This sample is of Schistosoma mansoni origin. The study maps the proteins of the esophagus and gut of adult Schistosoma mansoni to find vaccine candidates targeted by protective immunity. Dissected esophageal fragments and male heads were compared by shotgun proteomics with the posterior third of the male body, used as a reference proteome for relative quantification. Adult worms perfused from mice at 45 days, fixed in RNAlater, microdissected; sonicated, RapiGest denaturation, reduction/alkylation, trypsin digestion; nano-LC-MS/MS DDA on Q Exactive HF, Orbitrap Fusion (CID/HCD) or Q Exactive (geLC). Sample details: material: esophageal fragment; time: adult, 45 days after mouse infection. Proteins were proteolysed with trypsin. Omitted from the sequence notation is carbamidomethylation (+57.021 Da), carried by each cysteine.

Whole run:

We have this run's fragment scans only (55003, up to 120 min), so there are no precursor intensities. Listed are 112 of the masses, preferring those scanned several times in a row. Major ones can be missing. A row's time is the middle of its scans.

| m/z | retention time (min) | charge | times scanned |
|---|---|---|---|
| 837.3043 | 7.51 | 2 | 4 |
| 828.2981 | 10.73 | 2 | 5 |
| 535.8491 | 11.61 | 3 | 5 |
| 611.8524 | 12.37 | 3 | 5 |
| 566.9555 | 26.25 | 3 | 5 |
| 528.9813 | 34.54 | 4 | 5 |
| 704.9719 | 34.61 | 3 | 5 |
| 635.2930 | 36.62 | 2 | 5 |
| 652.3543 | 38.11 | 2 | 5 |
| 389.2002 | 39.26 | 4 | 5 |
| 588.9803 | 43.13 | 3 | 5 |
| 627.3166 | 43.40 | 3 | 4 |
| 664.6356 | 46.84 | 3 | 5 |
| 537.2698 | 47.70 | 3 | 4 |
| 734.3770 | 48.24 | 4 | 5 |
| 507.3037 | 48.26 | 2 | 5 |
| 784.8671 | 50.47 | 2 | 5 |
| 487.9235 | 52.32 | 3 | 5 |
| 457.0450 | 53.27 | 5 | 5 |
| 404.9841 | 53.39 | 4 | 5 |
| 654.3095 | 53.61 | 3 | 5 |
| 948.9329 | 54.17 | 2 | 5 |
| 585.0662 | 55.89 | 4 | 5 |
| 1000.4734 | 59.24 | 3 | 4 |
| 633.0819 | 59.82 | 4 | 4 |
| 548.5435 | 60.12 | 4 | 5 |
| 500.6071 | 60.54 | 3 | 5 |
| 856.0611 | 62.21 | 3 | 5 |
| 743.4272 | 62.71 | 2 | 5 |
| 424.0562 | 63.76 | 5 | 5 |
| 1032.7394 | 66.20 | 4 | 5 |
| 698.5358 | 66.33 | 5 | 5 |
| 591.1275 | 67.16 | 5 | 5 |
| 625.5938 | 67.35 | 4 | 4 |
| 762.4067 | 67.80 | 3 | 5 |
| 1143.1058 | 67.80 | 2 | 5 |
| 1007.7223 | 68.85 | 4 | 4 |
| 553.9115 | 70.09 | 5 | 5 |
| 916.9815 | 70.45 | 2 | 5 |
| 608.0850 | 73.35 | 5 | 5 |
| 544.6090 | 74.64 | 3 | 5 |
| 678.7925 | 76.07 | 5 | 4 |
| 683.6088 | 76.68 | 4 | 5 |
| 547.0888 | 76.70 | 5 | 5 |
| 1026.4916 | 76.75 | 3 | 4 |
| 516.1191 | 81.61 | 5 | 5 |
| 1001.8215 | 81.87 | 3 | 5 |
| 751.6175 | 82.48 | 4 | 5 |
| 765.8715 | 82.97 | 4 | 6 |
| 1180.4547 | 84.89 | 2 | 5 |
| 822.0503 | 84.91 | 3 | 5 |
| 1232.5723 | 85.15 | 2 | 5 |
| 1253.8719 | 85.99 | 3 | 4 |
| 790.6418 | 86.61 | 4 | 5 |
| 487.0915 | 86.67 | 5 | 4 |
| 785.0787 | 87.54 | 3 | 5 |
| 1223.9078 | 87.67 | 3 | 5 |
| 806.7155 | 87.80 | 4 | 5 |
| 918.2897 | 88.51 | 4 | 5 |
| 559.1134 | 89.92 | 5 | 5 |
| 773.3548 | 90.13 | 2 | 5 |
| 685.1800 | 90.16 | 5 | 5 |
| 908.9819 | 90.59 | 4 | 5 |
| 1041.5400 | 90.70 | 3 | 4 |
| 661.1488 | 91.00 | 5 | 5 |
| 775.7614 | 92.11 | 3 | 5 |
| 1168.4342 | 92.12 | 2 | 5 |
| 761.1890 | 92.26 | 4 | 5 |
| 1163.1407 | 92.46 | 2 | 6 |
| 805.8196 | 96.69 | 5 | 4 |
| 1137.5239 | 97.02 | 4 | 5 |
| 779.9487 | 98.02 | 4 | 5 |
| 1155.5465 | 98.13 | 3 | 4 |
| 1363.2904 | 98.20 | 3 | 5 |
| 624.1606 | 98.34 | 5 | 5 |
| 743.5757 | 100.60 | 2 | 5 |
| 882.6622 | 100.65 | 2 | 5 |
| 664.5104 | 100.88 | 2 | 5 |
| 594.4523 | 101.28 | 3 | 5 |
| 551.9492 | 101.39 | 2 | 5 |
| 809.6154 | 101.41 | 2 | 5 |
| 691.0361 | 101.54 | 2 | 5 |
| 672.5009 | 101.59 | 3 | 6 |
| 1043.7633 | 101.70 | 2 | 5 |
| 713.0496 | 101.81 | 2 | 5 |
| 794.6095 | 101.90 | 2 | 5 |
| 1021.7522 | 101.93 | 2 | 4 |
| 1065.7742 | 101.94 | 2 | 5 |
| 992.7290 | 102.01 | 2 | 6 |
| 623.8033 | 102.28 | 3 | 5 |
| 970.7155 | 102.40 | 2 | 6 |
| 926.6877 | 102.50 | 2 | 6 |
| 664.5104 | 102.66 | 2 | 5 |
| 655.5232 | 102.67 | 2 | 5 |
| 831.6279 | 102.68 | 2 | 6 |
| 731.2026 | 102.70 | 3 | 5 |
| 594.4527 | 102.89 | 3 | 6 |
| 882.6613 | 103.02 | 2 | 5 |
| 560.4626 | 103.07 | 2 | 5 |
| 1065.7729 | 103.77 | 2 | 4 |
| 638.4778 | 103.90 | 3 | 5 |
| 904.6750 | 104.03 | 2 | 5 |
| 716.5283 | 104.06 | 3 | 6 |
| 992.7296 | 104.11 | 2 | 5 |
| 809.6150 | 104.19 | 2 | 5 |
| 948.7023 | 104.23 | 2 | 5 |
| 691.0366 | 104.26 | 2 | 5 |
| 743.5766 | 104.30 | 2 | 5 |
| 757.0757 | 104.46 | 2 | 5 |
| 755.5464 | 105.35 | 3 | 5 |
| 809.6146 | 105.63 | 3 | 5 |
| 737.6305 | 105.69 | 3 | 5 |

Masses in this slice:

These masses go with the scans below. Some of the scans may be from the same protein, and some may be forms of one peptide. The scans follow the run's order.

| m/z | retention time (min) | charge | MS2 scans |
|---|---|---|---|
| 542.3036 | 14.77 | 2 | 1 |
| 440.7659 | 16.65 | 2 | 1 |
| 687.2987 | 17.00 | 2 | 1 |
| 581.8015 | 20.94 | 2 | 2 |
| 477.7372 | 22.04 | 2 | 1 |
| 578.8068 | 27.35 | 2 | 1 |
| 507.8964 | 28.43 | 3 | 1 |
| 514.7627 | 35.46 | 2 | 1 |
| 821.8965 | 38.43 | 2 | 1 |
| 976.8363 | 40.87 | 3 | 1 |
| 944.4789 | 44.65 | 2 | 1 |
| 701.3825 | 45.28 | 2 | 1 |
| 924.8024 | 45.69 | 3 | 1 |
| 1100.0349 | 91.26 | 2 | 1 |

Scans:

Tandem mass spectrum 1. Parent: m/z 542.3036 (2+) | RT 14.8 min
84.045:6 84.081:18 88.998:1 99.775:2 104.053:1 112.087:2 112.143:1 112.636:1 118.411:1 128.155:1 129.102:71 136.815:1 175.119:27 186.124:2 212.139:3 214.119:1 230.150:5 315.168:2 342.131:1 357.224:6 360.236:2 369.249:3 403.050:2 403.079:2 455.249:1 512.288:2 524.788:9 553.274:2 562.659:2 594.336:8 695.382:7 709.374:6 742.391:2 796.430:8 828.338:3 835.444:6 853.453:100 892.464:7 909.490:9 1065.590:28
Peaks accounted for: 175.12 = y1, 360.24 = y3, 594.34 = y5, 695.38 = y6, 796.43 = y7, 853.45 = y8, 230.15 = b2, 835.44 = y8-H2O, 212.14 = b2-H2O, 186.12 = internal KG, 84.08 = Imm-K-NH3, 112.09 = Imm-R-NH3
Candidate sequences:
1. TKGTTSFGKR picked at isotope +1 (99%)
From: Large ribosomal subunit protein eL37 (RPL37, O44125)

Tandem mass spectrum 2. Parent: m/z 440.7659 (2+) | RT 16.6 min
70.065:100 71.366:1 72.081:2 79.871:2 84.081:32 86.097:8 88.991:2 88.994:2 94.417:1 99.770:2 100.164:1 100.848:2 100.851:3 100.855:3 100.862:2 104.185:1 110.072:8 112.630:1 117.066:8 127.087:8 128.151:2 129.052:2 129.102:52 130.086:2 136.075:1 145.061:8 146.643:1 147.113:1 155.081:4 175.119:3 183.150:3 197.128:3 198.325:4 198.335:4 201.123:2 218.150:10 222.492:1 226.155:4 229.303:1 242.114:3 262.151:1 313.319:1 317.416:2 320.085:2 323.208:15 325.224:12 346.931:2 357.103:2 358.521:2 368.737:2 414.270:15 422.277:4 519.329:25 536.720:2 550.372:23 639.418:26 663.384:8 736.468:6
Peaks accounted for: 218.15 = y2, 414.27 = y4, 639.42 = y6, 736.47 = y7, 368.74 = y7++, 145.06 = b2, 242.11 = b3, 663.38 = b7, 201.12 = y2-NH3, 117.07 = a2, 127.09 = internal GP-CO, 155.08 = internal GP, 197.13 = internal PV, 226.16 = internal PK, 323.21 = internal PPK, 325.22 = internal KPV, 422.28 = internal PKPV, 519.33 = internal PPKPV, 550.37 = internal PKPVK, 70.07 = Imm-P, 72.08 = Imm-V, 84.08 = Imm-K-NH3
Candidate sequences:
1. SGPPKPVKA (98%)
From: Large ribosomal subunit protein eL37 (RPL37, O44125)

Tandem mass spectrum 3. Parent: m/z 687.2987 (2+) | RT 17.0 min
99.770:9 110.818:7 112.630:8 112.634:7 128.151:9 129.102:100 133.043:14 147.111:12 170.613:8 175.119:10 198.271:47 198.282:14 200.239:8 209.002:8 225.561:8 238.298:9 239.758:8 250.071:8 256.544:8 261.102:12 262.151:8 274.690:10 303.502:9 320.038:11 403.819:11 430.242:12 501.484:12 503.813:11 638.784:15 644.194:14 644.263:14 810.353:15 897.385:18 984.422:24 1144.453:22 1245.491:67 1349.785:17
Peaks accounted for: 175.12 = y1, 430.24 = y4, 810.35 = y7, 897.39 = y8, 984.42 = y9, 1144.45 = y10, 1245.49 = y11, 133.04 = Imm-C(cam)
Candidate sequences:
1. KTCSSCGYPSAR (99%)
From: Large ribosomal subunit protein eL37 (RPL37, O44125)

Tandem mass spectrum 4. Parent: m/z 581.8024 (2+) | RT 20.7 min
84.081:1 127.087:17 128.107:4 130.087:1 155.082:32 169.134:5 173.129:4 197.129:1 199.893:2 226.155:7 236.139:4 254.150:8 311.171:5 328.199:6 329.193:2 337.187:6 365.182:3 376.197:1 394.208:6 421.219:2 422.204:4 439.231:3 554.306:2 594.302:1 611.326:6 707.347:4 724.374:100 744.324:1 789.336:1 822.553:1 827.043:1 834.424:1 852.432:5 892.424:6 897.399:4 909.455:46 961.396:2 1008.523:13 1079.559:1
Peaks accounted for: 329.19 = y3, 554.31 = y5, 611.33 = y6, 724.37 = y7, 852.43 = y8, 909.46 = y9, 1008.52 = y10, 155.08 = b2, 254.15 = b3, 311.17 = b4, 439.23 = b5, 594.30 = y6-NH3, 707.35 = y7-NH3, 892.42 = y9-NH3, 236.14 = b3-H2O, 421.22 = b5-H2O, 422.20 = b5-NH3, 127.09 = a2, 226.16 = a3, 169.13 = internal PV-CO, 197.13 = internal PV
Candidate sequences:
1. GPVGQP[+15.9949]GPQGPR (90%)
From: Fibrillar collagen NC1 domain-containing protein (A0A3Q0KUI3)

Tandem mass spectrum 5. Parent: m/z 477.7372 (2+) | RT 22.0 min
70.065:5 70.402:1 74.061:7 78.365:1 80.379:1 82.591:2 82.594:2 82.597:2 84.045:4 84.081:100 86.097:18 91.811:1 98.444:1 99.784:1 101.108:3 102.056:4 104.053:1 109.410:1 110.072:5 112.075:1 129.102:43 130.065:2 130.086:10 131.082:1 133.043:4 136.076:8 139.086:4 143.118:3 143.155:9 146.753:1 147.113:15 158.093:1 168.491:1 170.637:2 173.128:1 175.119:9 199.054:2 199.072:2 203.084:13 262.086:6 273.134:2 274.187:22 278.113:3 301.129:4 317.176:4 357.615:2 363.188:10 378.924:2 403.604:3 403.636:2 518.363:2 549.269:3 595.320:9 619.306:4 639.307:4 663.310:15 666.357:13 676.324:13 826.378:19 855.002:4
Peaks accounted for: 147.11 = y1, 363.19 = y3, 549.27 = y4, 663.31 = y5, 826.38 = y6, 129.10 = y1-H2O, 130.09 = y1-NH3, 101.11 = a1, 84.05 = Imm-E-H2O, 84.08 = Imm-K-NH3, 102.06 = Imm-E, 136.08 = Imm-Y
Candidate sequences:
1. KYNWSEK (99%)
From: Large ribosomal subunit protein eL37 (RPL37, O44125)

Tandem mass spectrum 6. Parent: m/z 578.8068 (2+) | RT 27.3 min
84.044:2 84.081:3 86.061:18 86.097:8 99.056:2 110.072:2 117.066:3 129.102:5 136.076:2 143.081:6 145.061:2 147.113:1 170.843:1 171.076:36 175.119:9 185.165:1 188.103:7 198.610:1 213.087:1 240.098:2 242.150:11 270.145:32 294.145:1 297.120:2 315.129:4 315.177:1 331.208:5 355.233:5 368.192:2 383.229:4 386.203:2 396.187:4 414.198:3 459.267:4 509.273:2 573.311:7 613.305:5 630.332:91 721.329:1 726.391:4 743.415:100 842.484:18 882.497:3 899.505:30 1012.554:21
Peaks accounted for: 175.12 = y1, 331.21 = y3, 459.27 = y4, 573.31 = y5, 630.33 = y6, 743.42 = y7, 842.48 = y8, 899.51 = y9, 1012.55 = y10, 145.06 = b2, 315.13 = b4, 414.20 = b5, 613.31 = y6-NH3, 726.39 = y7-NH3, 240.10 = b3-H2O, 297.12 = b4-H2O, 396.19 = b5-H2O, 509.27 = b6-H2O, 117.07 = a2, 386.20 = a5, 143.08 = internal P[+15.9949]G-CO, 171.08 = internal P[+15.9949]G, 270.15 = internal P[+15.9949]GV, 383.23 = internal P[+15.9949]GVL, 84.04 = Imm-Q-NH3, 86.10 = Imm-L/I
Candidate sequences:
1. GSP[+15.9949]GVLGNQGVR (90%)
From: Fibrillar collagen NC1 domain-containing protein (A0A3Q0KUI3)

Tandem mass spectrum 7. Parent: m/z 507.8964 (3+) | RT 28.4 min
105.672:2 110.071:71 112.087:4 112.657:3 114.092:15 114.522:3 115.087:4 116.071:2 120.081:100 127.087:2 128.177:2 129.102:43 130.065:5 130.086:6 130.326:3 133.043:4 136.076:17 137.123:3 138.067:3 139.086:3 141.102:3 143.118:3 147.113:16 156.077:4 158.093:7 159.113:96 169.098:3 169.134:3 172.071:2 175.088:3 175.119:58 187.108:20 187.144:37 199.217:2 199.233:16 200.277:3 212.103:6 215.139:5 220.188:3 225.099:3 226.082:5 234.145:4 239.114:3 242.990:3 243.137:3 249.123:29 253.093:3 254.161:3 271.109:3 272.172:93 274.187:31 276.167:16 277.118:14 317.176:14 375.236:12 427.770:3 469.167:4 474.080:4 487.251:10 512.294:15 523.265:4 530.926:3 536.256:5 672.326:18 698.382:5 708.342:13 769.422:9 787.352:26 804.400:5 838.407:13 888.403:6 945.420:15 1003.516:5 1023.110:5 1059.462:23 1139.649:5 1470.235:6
Peaks accounted for: 175.12 = y1, 276.17 = y2, 375.24 = y3, 512.29 = y4, 672.33 = y5, 787.35 = y6, 888.40 = y7, 945.42 = y8, 1059.46 = y9, 187.11 = b2, 158.09 = y1-NH3, 169.10 = b2-H2O, 159.11 = a2, 172.07 = internal NG, 249.12 = internal FE-CO, 277.12 = internal FE, 110.07 = Imm-H, 112.09 = Imm-R-NH3, 120.08 = Imm-F, 133.04 = Imm-C(cam)
Candidate sequences:
1. SVFENGTDCHVTR (99%)
From: Putative polypyrimidine tract binding protein (G4VRP8)

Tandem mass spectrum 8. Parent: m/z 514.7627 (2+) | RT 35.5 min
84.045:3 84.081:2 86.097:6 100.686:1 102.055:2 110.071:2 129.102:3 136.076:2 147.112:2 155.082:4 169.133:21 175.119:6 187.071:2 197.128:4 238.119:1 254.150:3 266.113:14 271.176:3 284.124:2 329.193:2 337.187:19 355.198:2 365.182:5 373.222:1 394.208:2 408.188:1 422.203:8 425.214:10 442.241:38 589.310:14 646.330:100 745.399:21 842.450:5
Peaks accounted for: 175.12 = y1, 329.19 = y3, 442.24 = y4, 589.31 = y5, 646.33 = y6, 745.40 = y7, 842.45 = y8, 187.07 = b2, 284.12 = b3, 425.21 = y4-NH3, 266.11 = b3-H2O, 365.18 = b4-H2O, 422.20 = b5-H2O, 102.06 = a1, 155.08 = internal GP, 169.13 = internal PV-CO, 197.13 = internal PV, 254.15 = internal GPV, 84.05 = Imm-E-H2O
Candidate sequences:
1. EGPVGFP[+15.9949]GPR (90%)
From: Fibrillar collagen NC1 domain-containing protein (A0A3Q0KUI3)

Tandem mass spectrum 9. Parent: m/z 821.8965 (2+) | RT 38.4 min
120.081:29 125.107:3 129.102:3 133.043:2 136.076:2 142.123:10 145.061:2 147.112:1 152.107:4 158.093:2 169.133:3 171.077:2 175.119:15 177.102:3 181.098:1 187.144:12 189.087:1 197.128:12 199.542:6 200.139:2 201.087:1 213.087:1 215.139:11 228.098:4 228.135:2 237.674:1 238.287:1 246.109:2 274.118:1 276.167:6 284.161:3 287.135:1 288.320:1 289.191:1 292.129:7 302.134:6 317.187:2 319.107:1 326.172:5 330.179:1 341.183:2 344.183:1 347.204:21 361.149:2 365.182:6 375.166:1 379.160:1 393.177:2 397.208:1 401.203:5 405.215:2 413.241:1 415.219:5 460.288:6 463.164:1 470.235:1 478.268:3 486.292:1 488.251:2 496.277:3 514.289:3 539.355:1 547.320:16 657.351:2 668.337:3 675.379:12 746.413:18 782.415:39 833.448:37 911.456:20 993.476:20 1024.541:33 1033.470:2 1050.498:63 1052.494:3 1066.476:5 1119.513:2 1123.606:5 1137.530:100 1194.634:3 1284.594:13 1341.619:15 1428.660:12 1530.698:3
Peaks accounted for: 175.12 = y1, 276.17 = y2, 347.20 = y3, 460.29 = y4, 547.32 = y5, 675.38 = y6, 746.41 = y7, 833.45 = y8, 993.48 = y9, 1050.50 = y10, 1137.53 = y11, 1284.59 = y12, 1341.62 = y13, 1428.66 = y14, 215.14 = b2, 158.09 = y1-NH3, 330.18 = y3-NH3, 1033.47 = y10-NH3, 1119.51 = y11-H2O, 197.13 = b2-H2O, 284.16 = b3-H2O, 341.18 = b4-H2O, 488.25 = b5-H2O, 187.14 = a2, 145.06 = internal SG, 171.08 = internal TS-H2O, 189.09 = internal TS, 228.10 = internal TSG-H2O, 246.11 = internal TSG, 274.12 = internal SGF-H2O, 287.14 = internal SAQ, 292.13 = internal SGF, 319.11 = internal CSA, 379.16 = internal SGFS, 393.18 = internal TSGF, 120.08 = Imm-F, 133.04 = Imm-C(cam)
Candidate sequences:
1. LTSGFSGCSAQSIATR (99%)
From: Family C78 non-peptidase homologue (C78 family) (A0A3Q0KJ41)

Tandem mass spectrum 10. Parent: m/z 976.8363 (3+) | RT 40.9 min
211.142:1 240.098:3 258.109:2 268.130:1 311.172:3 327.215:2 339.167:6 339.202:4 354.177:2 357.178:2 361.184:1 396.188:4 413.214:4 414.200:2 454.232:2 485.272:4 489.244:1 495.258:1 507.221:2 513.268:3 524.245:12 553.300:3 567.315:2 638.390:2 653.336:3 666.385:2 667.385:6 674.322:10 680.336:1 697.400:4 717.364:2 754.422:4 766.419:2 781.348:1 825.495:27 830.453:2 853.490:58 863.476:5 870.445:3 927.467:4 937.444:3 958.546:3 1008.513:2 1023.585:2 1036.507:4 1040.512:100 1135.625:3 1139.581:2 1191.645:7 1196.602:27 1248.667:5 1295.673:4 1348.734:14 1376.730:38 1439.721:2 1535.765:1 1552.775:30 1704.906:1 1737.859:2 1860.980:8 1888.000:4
Peaks accounted for: 361.18 = y3, 489.24 = y4, 674.32 = y6, 870.45 = y8, 927.47 = y9, 1040.51 = y10, 1139.58 = y11, 1196.60 = y12, 1295.67 = y13, 1439.72 = y15, 1552.78 = y16, 1737.86 = y18, 327.22 = b3, 697.40 = b7, 754.42 = b8, 853.49 = b9, 1191.65 = b13, 1248.67 = b14, 1376.73 = b15, 825.50 = a9, 1348.73 = a15, 240.10 = internal P[+15.9949]GS-H2O, 258.11 = internal P[+15.9949]GS, 268.13 = internal P[+15.9949]GP, 311.17 = internal GPVG, 339.17 = internal P[+15.9949]GPA, 354.18 = internal PAGQ, 357.18 = internal P[+15.9949]GSV, 396.19 = internal P[+15.9949]GPAG, 413.21 = internal VGQQ, 414.20 = internal P[+15.9949]GSVG, 513.27 = internal P[+15.9949]GSVGV, 524.25 = internal P[+15.9949]GPAGQ
Candidate sequences:
1. RGLP[+15.9949]GTVGVP[+15.9949]GPAGQP[+15.9949]GSVGVP[+15.9949]GPVGQQGER (65%)
2. something else (35%)
From: Fibrillar collagen NC1 domain-containing protein (A0A3Q0KUI3), if the peptide is right

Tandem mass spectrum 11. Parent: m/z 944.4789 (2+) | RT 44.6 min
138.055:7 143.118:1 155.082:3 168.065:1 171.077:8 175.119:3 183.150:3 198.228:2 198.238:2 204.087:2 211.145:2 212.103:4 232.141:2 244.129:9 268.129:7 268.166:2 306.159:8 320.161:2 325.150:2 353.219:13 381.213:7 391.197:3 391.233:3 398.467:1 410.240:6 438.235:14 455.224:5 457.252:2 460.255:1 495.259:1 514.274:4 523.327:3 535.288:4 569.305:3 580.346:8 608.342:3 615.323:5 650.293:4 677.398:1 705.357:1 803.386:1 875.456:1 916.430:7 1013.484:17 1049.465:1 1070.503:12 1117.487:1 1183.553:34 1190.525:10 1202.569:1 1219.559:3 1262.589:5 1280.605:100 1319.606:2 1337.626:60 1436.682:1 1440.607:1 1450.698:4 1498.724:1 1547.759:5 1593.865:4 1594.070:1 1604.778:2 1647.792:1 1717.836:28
Peaks accounted for: 175.12 = y1, 232.14 = y2, 457.25 = y4, 514.27 = y5, 615.32 = y6, 803.39 = y8, 916.43 = y9, 1013.48 = y10, 1070.50 = y11, 1183.55 = y12, 1280.61 = y13, 1337.63 = y14, 1450.70 = y15, 1547.76 = y16, 1604.78 = y17, 1717.84 = y18, 438.24 = b5, 608.34 = b7, 875.46 = b10, 1262.59 = y13-H2O, 1319.61 = y14-H2O, 143.12 = a2, 410.24 = a5, 580.35 = a7, 155.08 = internal GP, 171.08 = internal P[+15.9949]G, 183.15 = internal PL-CO, 211.15 = internal PL, 268.13 = internal P[+15.9949]GP, 268.17 = internal GPL, 325.15 = internal GPP[+15.9949]G, 381.21 = internal LP[+15.9949]GP, 535.29 = internal P[+15.9949]GPLGP
Candidate sequences:
1. GLP[+15.9949]GPLGPP[+15.9949]GPP[+15.9949]GMTGPQGR (35%)
2. something else (65%)
From: Fibrillar collagen NC1 domain-containing protein (A0A3Q0KUI3), if the peptide is right

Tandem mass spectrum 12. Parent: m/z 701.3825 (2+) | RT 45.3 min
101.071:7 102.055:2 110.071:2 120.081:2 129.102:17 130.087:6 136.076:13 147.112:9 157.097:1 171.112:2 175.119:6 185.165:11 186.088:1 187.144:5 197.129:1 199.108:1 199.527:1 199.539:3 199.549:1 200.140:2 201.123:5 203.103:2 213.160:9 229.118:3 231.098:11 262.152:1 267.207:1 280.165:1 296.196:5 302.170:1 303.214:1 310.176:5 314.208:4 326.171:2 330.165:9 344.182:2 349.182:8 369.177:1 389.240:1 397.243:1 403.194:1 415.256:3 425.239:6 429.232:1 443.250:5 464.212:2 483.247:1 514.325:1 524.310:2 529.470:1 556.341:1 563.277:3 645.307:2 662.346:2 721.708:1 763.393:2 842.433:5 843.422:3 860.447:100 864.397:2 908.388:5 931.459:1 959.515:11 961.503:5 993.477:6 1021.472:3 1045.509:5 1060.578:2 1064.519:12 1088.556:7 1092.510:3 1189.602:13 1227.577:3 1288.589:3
Peaks accounted for: 175.12 = y1, 262.15 = y2, 349.18 = y3, 464.21 = y4, 563.28 = y5, 662.35 = y6, 763.39 = y7, 860.45 = y8, 959.52 = y9, 1088.56 = y10, 1189.60 = y11, 213.16 = b2, 314.21 = b3, 443.25 = b4, 842.43 = y8-H2O, 843.42 = y8-NH3, 296.20 = b3-H2O, 425.24 = b4-H2O, 524.31 = b5-H2O, 185.17 = a2, 415.26 = a4, 171.11 = internal PT-CO, 197.13 = internal VP, 199.11 = internal PT, 201.12 = internal TV, 203.10 = internal TE-CO, 229.12 = internal EV, 231.10 = internal TE, 326.17 = internal EVP, 330.17 = internal TEV, 344.18 = internal LTE, 397.24 = internal VPTV, 102.06 = Imm-E
Candidate sequences:
1. VLTEVPTVVDSSR (99%)
From: Putative polypyrimidine tract binding protein (G4VRP8)

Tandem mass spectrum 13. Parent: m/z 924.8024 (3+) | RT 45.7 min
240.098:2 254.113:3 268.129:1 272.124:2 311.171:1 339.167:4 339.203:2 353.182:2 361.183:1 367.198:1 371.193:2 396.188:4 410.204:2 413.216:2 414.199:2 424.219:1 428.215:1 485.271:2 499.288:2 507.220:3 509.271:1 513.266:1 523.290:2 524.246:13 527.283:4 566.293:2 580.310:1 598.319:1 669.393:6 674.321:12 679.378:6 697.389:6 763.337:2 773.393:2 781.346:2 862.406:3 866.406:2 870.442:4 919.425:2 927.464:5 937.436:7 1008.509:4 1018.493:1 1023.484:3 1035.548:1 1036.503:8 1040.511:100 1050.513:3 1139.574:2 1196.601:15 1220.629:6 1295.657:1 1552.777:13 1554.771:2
Peaks accounted for: 361.18 = y3, 674.32 = y6, 773.39 = y7, 870.44 = y8, 927.46 = y9, 1040.51 = y10, 1139.57 = y11, 1196.60 = y12, 1295.66 = y13, 1552.78 = y16, 598.32 = b7, 697.39 = b8, 1035.55 = b12, 1220.63 = b14, 1023.48 = y10-NH3, 424.22 = b5-H2O, 523.29 = b6-H2O, 580.31 = b7-H2O, 679.38 = b8-H2O, 669.39 = a8, 254.11 = internal P[+15.9949]GT-H2O, 268.13 = internal P[+15.9949]GP, 272.12 = internal P[+15.9949]GT, 311.17 = internal GPVG, 339.17 = internal P[+15.9949]GPA, 367.20 = internal VP[+15.9949]GP, 371.19 = internal P[+15.9949]GTV, 396.19 = internal P[+15.9949]GPAG, 413.22 = internal VGQQ, 414.20 = internal P[+15.9949]GSVG, 428.22 = internal P[+15.9949]GTVG, 513.27 = internal P[+15.9949]GSVGV, 524.25 = internal P[+15.9949]GPAGQ, 527.28 = internal P[+15.9949]GTVGV
Candidate sequences:
1. GLP[+15.9949]GTVGVP[+15.9949]GPAGQP[+15.9949]GSVGVP[+15.9949]GPVGQQGER (35%)
2. something else (65%)
From: Fibrillar collagen NC1 domain-containing protein (A0A3Q0KUI3), if the peptide is right

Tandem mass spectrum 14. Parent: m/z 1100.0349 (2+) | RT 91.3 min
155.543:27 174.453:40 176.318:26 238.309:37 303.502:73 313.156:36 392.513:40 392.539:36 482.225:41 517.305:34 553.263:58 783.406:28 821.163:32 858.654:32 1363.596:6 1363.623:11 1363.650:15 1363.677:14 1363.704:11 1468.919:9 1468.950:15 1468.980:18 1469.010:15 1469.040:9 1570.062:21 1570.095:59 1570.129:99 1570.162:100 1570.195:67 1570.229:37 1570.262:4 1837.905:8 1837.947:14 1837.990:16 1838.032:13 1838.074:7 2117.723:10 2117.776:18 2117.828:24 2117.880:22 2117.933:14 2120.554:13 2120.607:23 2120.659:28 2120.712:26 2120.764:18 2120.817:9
Peaks accounted for: no assignments
Candidate sequences: unknown

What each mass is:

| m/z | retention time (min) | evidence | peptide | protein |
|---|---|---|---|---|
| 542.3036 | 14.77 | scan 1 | TKGTTSFGKR picked at isotope +1 | RPL37 |
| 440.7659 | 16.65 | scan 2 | SGPPKPVKA | RPL37 |
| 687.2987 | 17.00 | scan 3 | KTCSSCGYPSAR | RPL37 |
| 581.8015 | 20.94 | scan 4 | GPVGQP[+15.9949]GPQGPR | Fibrillar collagen NC1 domain-containing protein (A0A3Q0KUI3) |
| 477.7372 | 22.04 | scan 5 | KYNWSEK | RPL37 |
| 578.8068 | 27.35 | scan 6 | GSP[+15.9949]GVLGNQGVR | Fibrillar collagen NC1 domain-containing protein (A0A3Q0KUI3) |
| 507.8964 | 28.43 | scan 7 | SVFENGTDCHVTR | Putative polypyrimidine tract binding protein (G4VRP8) |
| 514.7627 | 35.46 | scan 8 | EGPVGFP[+15.9949]GPR | Fibrillar collagen NC1 domain-containing protein (A0A3Q0KUI3) |
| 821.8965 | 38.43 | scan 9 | LTSGFSGCSAQSIATR | Family C78 non-peptidase homologue (C78 family) (A0A3Q0KJ41) |
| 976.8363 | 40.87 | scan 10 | RGLP[+15.9949]GTVGVP[+15.9949]GPAGQP[+15.9949]GSVGVP[+15.9949]GPVGQQGER (uncertain) | Fibrillar collagen NC1 domain-containing protein (A0A3Q0KUI3), if the peptide is right |
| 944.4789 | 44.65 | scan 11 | GLP[+15.9949]GPLGPP[+15.9949]GPP[+15.9949]GMTGPQGR (only a guess) | Fibrillar collagen NC1 domain-containing protein (A0A3Q0KUI3), if the peptide is right |
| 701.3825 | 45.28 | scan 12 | VLTEVPTVVDSSR | Putative polypyrimidine tract binding protein (G4VRP8) |
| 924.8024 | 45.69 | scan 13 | GLP[+15.9949]GTVGVP[+15.9949]GPAGQP[+15.9949]GSVGVP[+15.9949]GPVGQQGER (only a guess) | Fibrillar collagen NC1 domain-containing protein (A0A3Q0KUI3), if the peptide is right |
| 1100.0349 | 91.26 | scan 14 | unlabelled | - |

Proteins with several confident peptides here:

- Scans 1, 2, 3 and 5: 4 peptides of Large ribosomal subunit protein eL37 (RPL37, O44125). These scans cover residues 2-11, 32-43, 46-52 and 80-88 of its 88 residues.
- Scans 4, 6 and 8: 3 peptides of Fibrillar collagen NC1 domain-containing protein (A0A3Q0KUI3). These scans cover residues 479-490, 766-775 and 839-850 of its 1674 residues. Scans 10, 11 and 13 may belong here too.
- Scans 7 and 12: 2 peptides of Putative polypyrimidine tract binding protein (G4VRP8). These scans cover residues 11-23 and 524-536 of its 584 residues.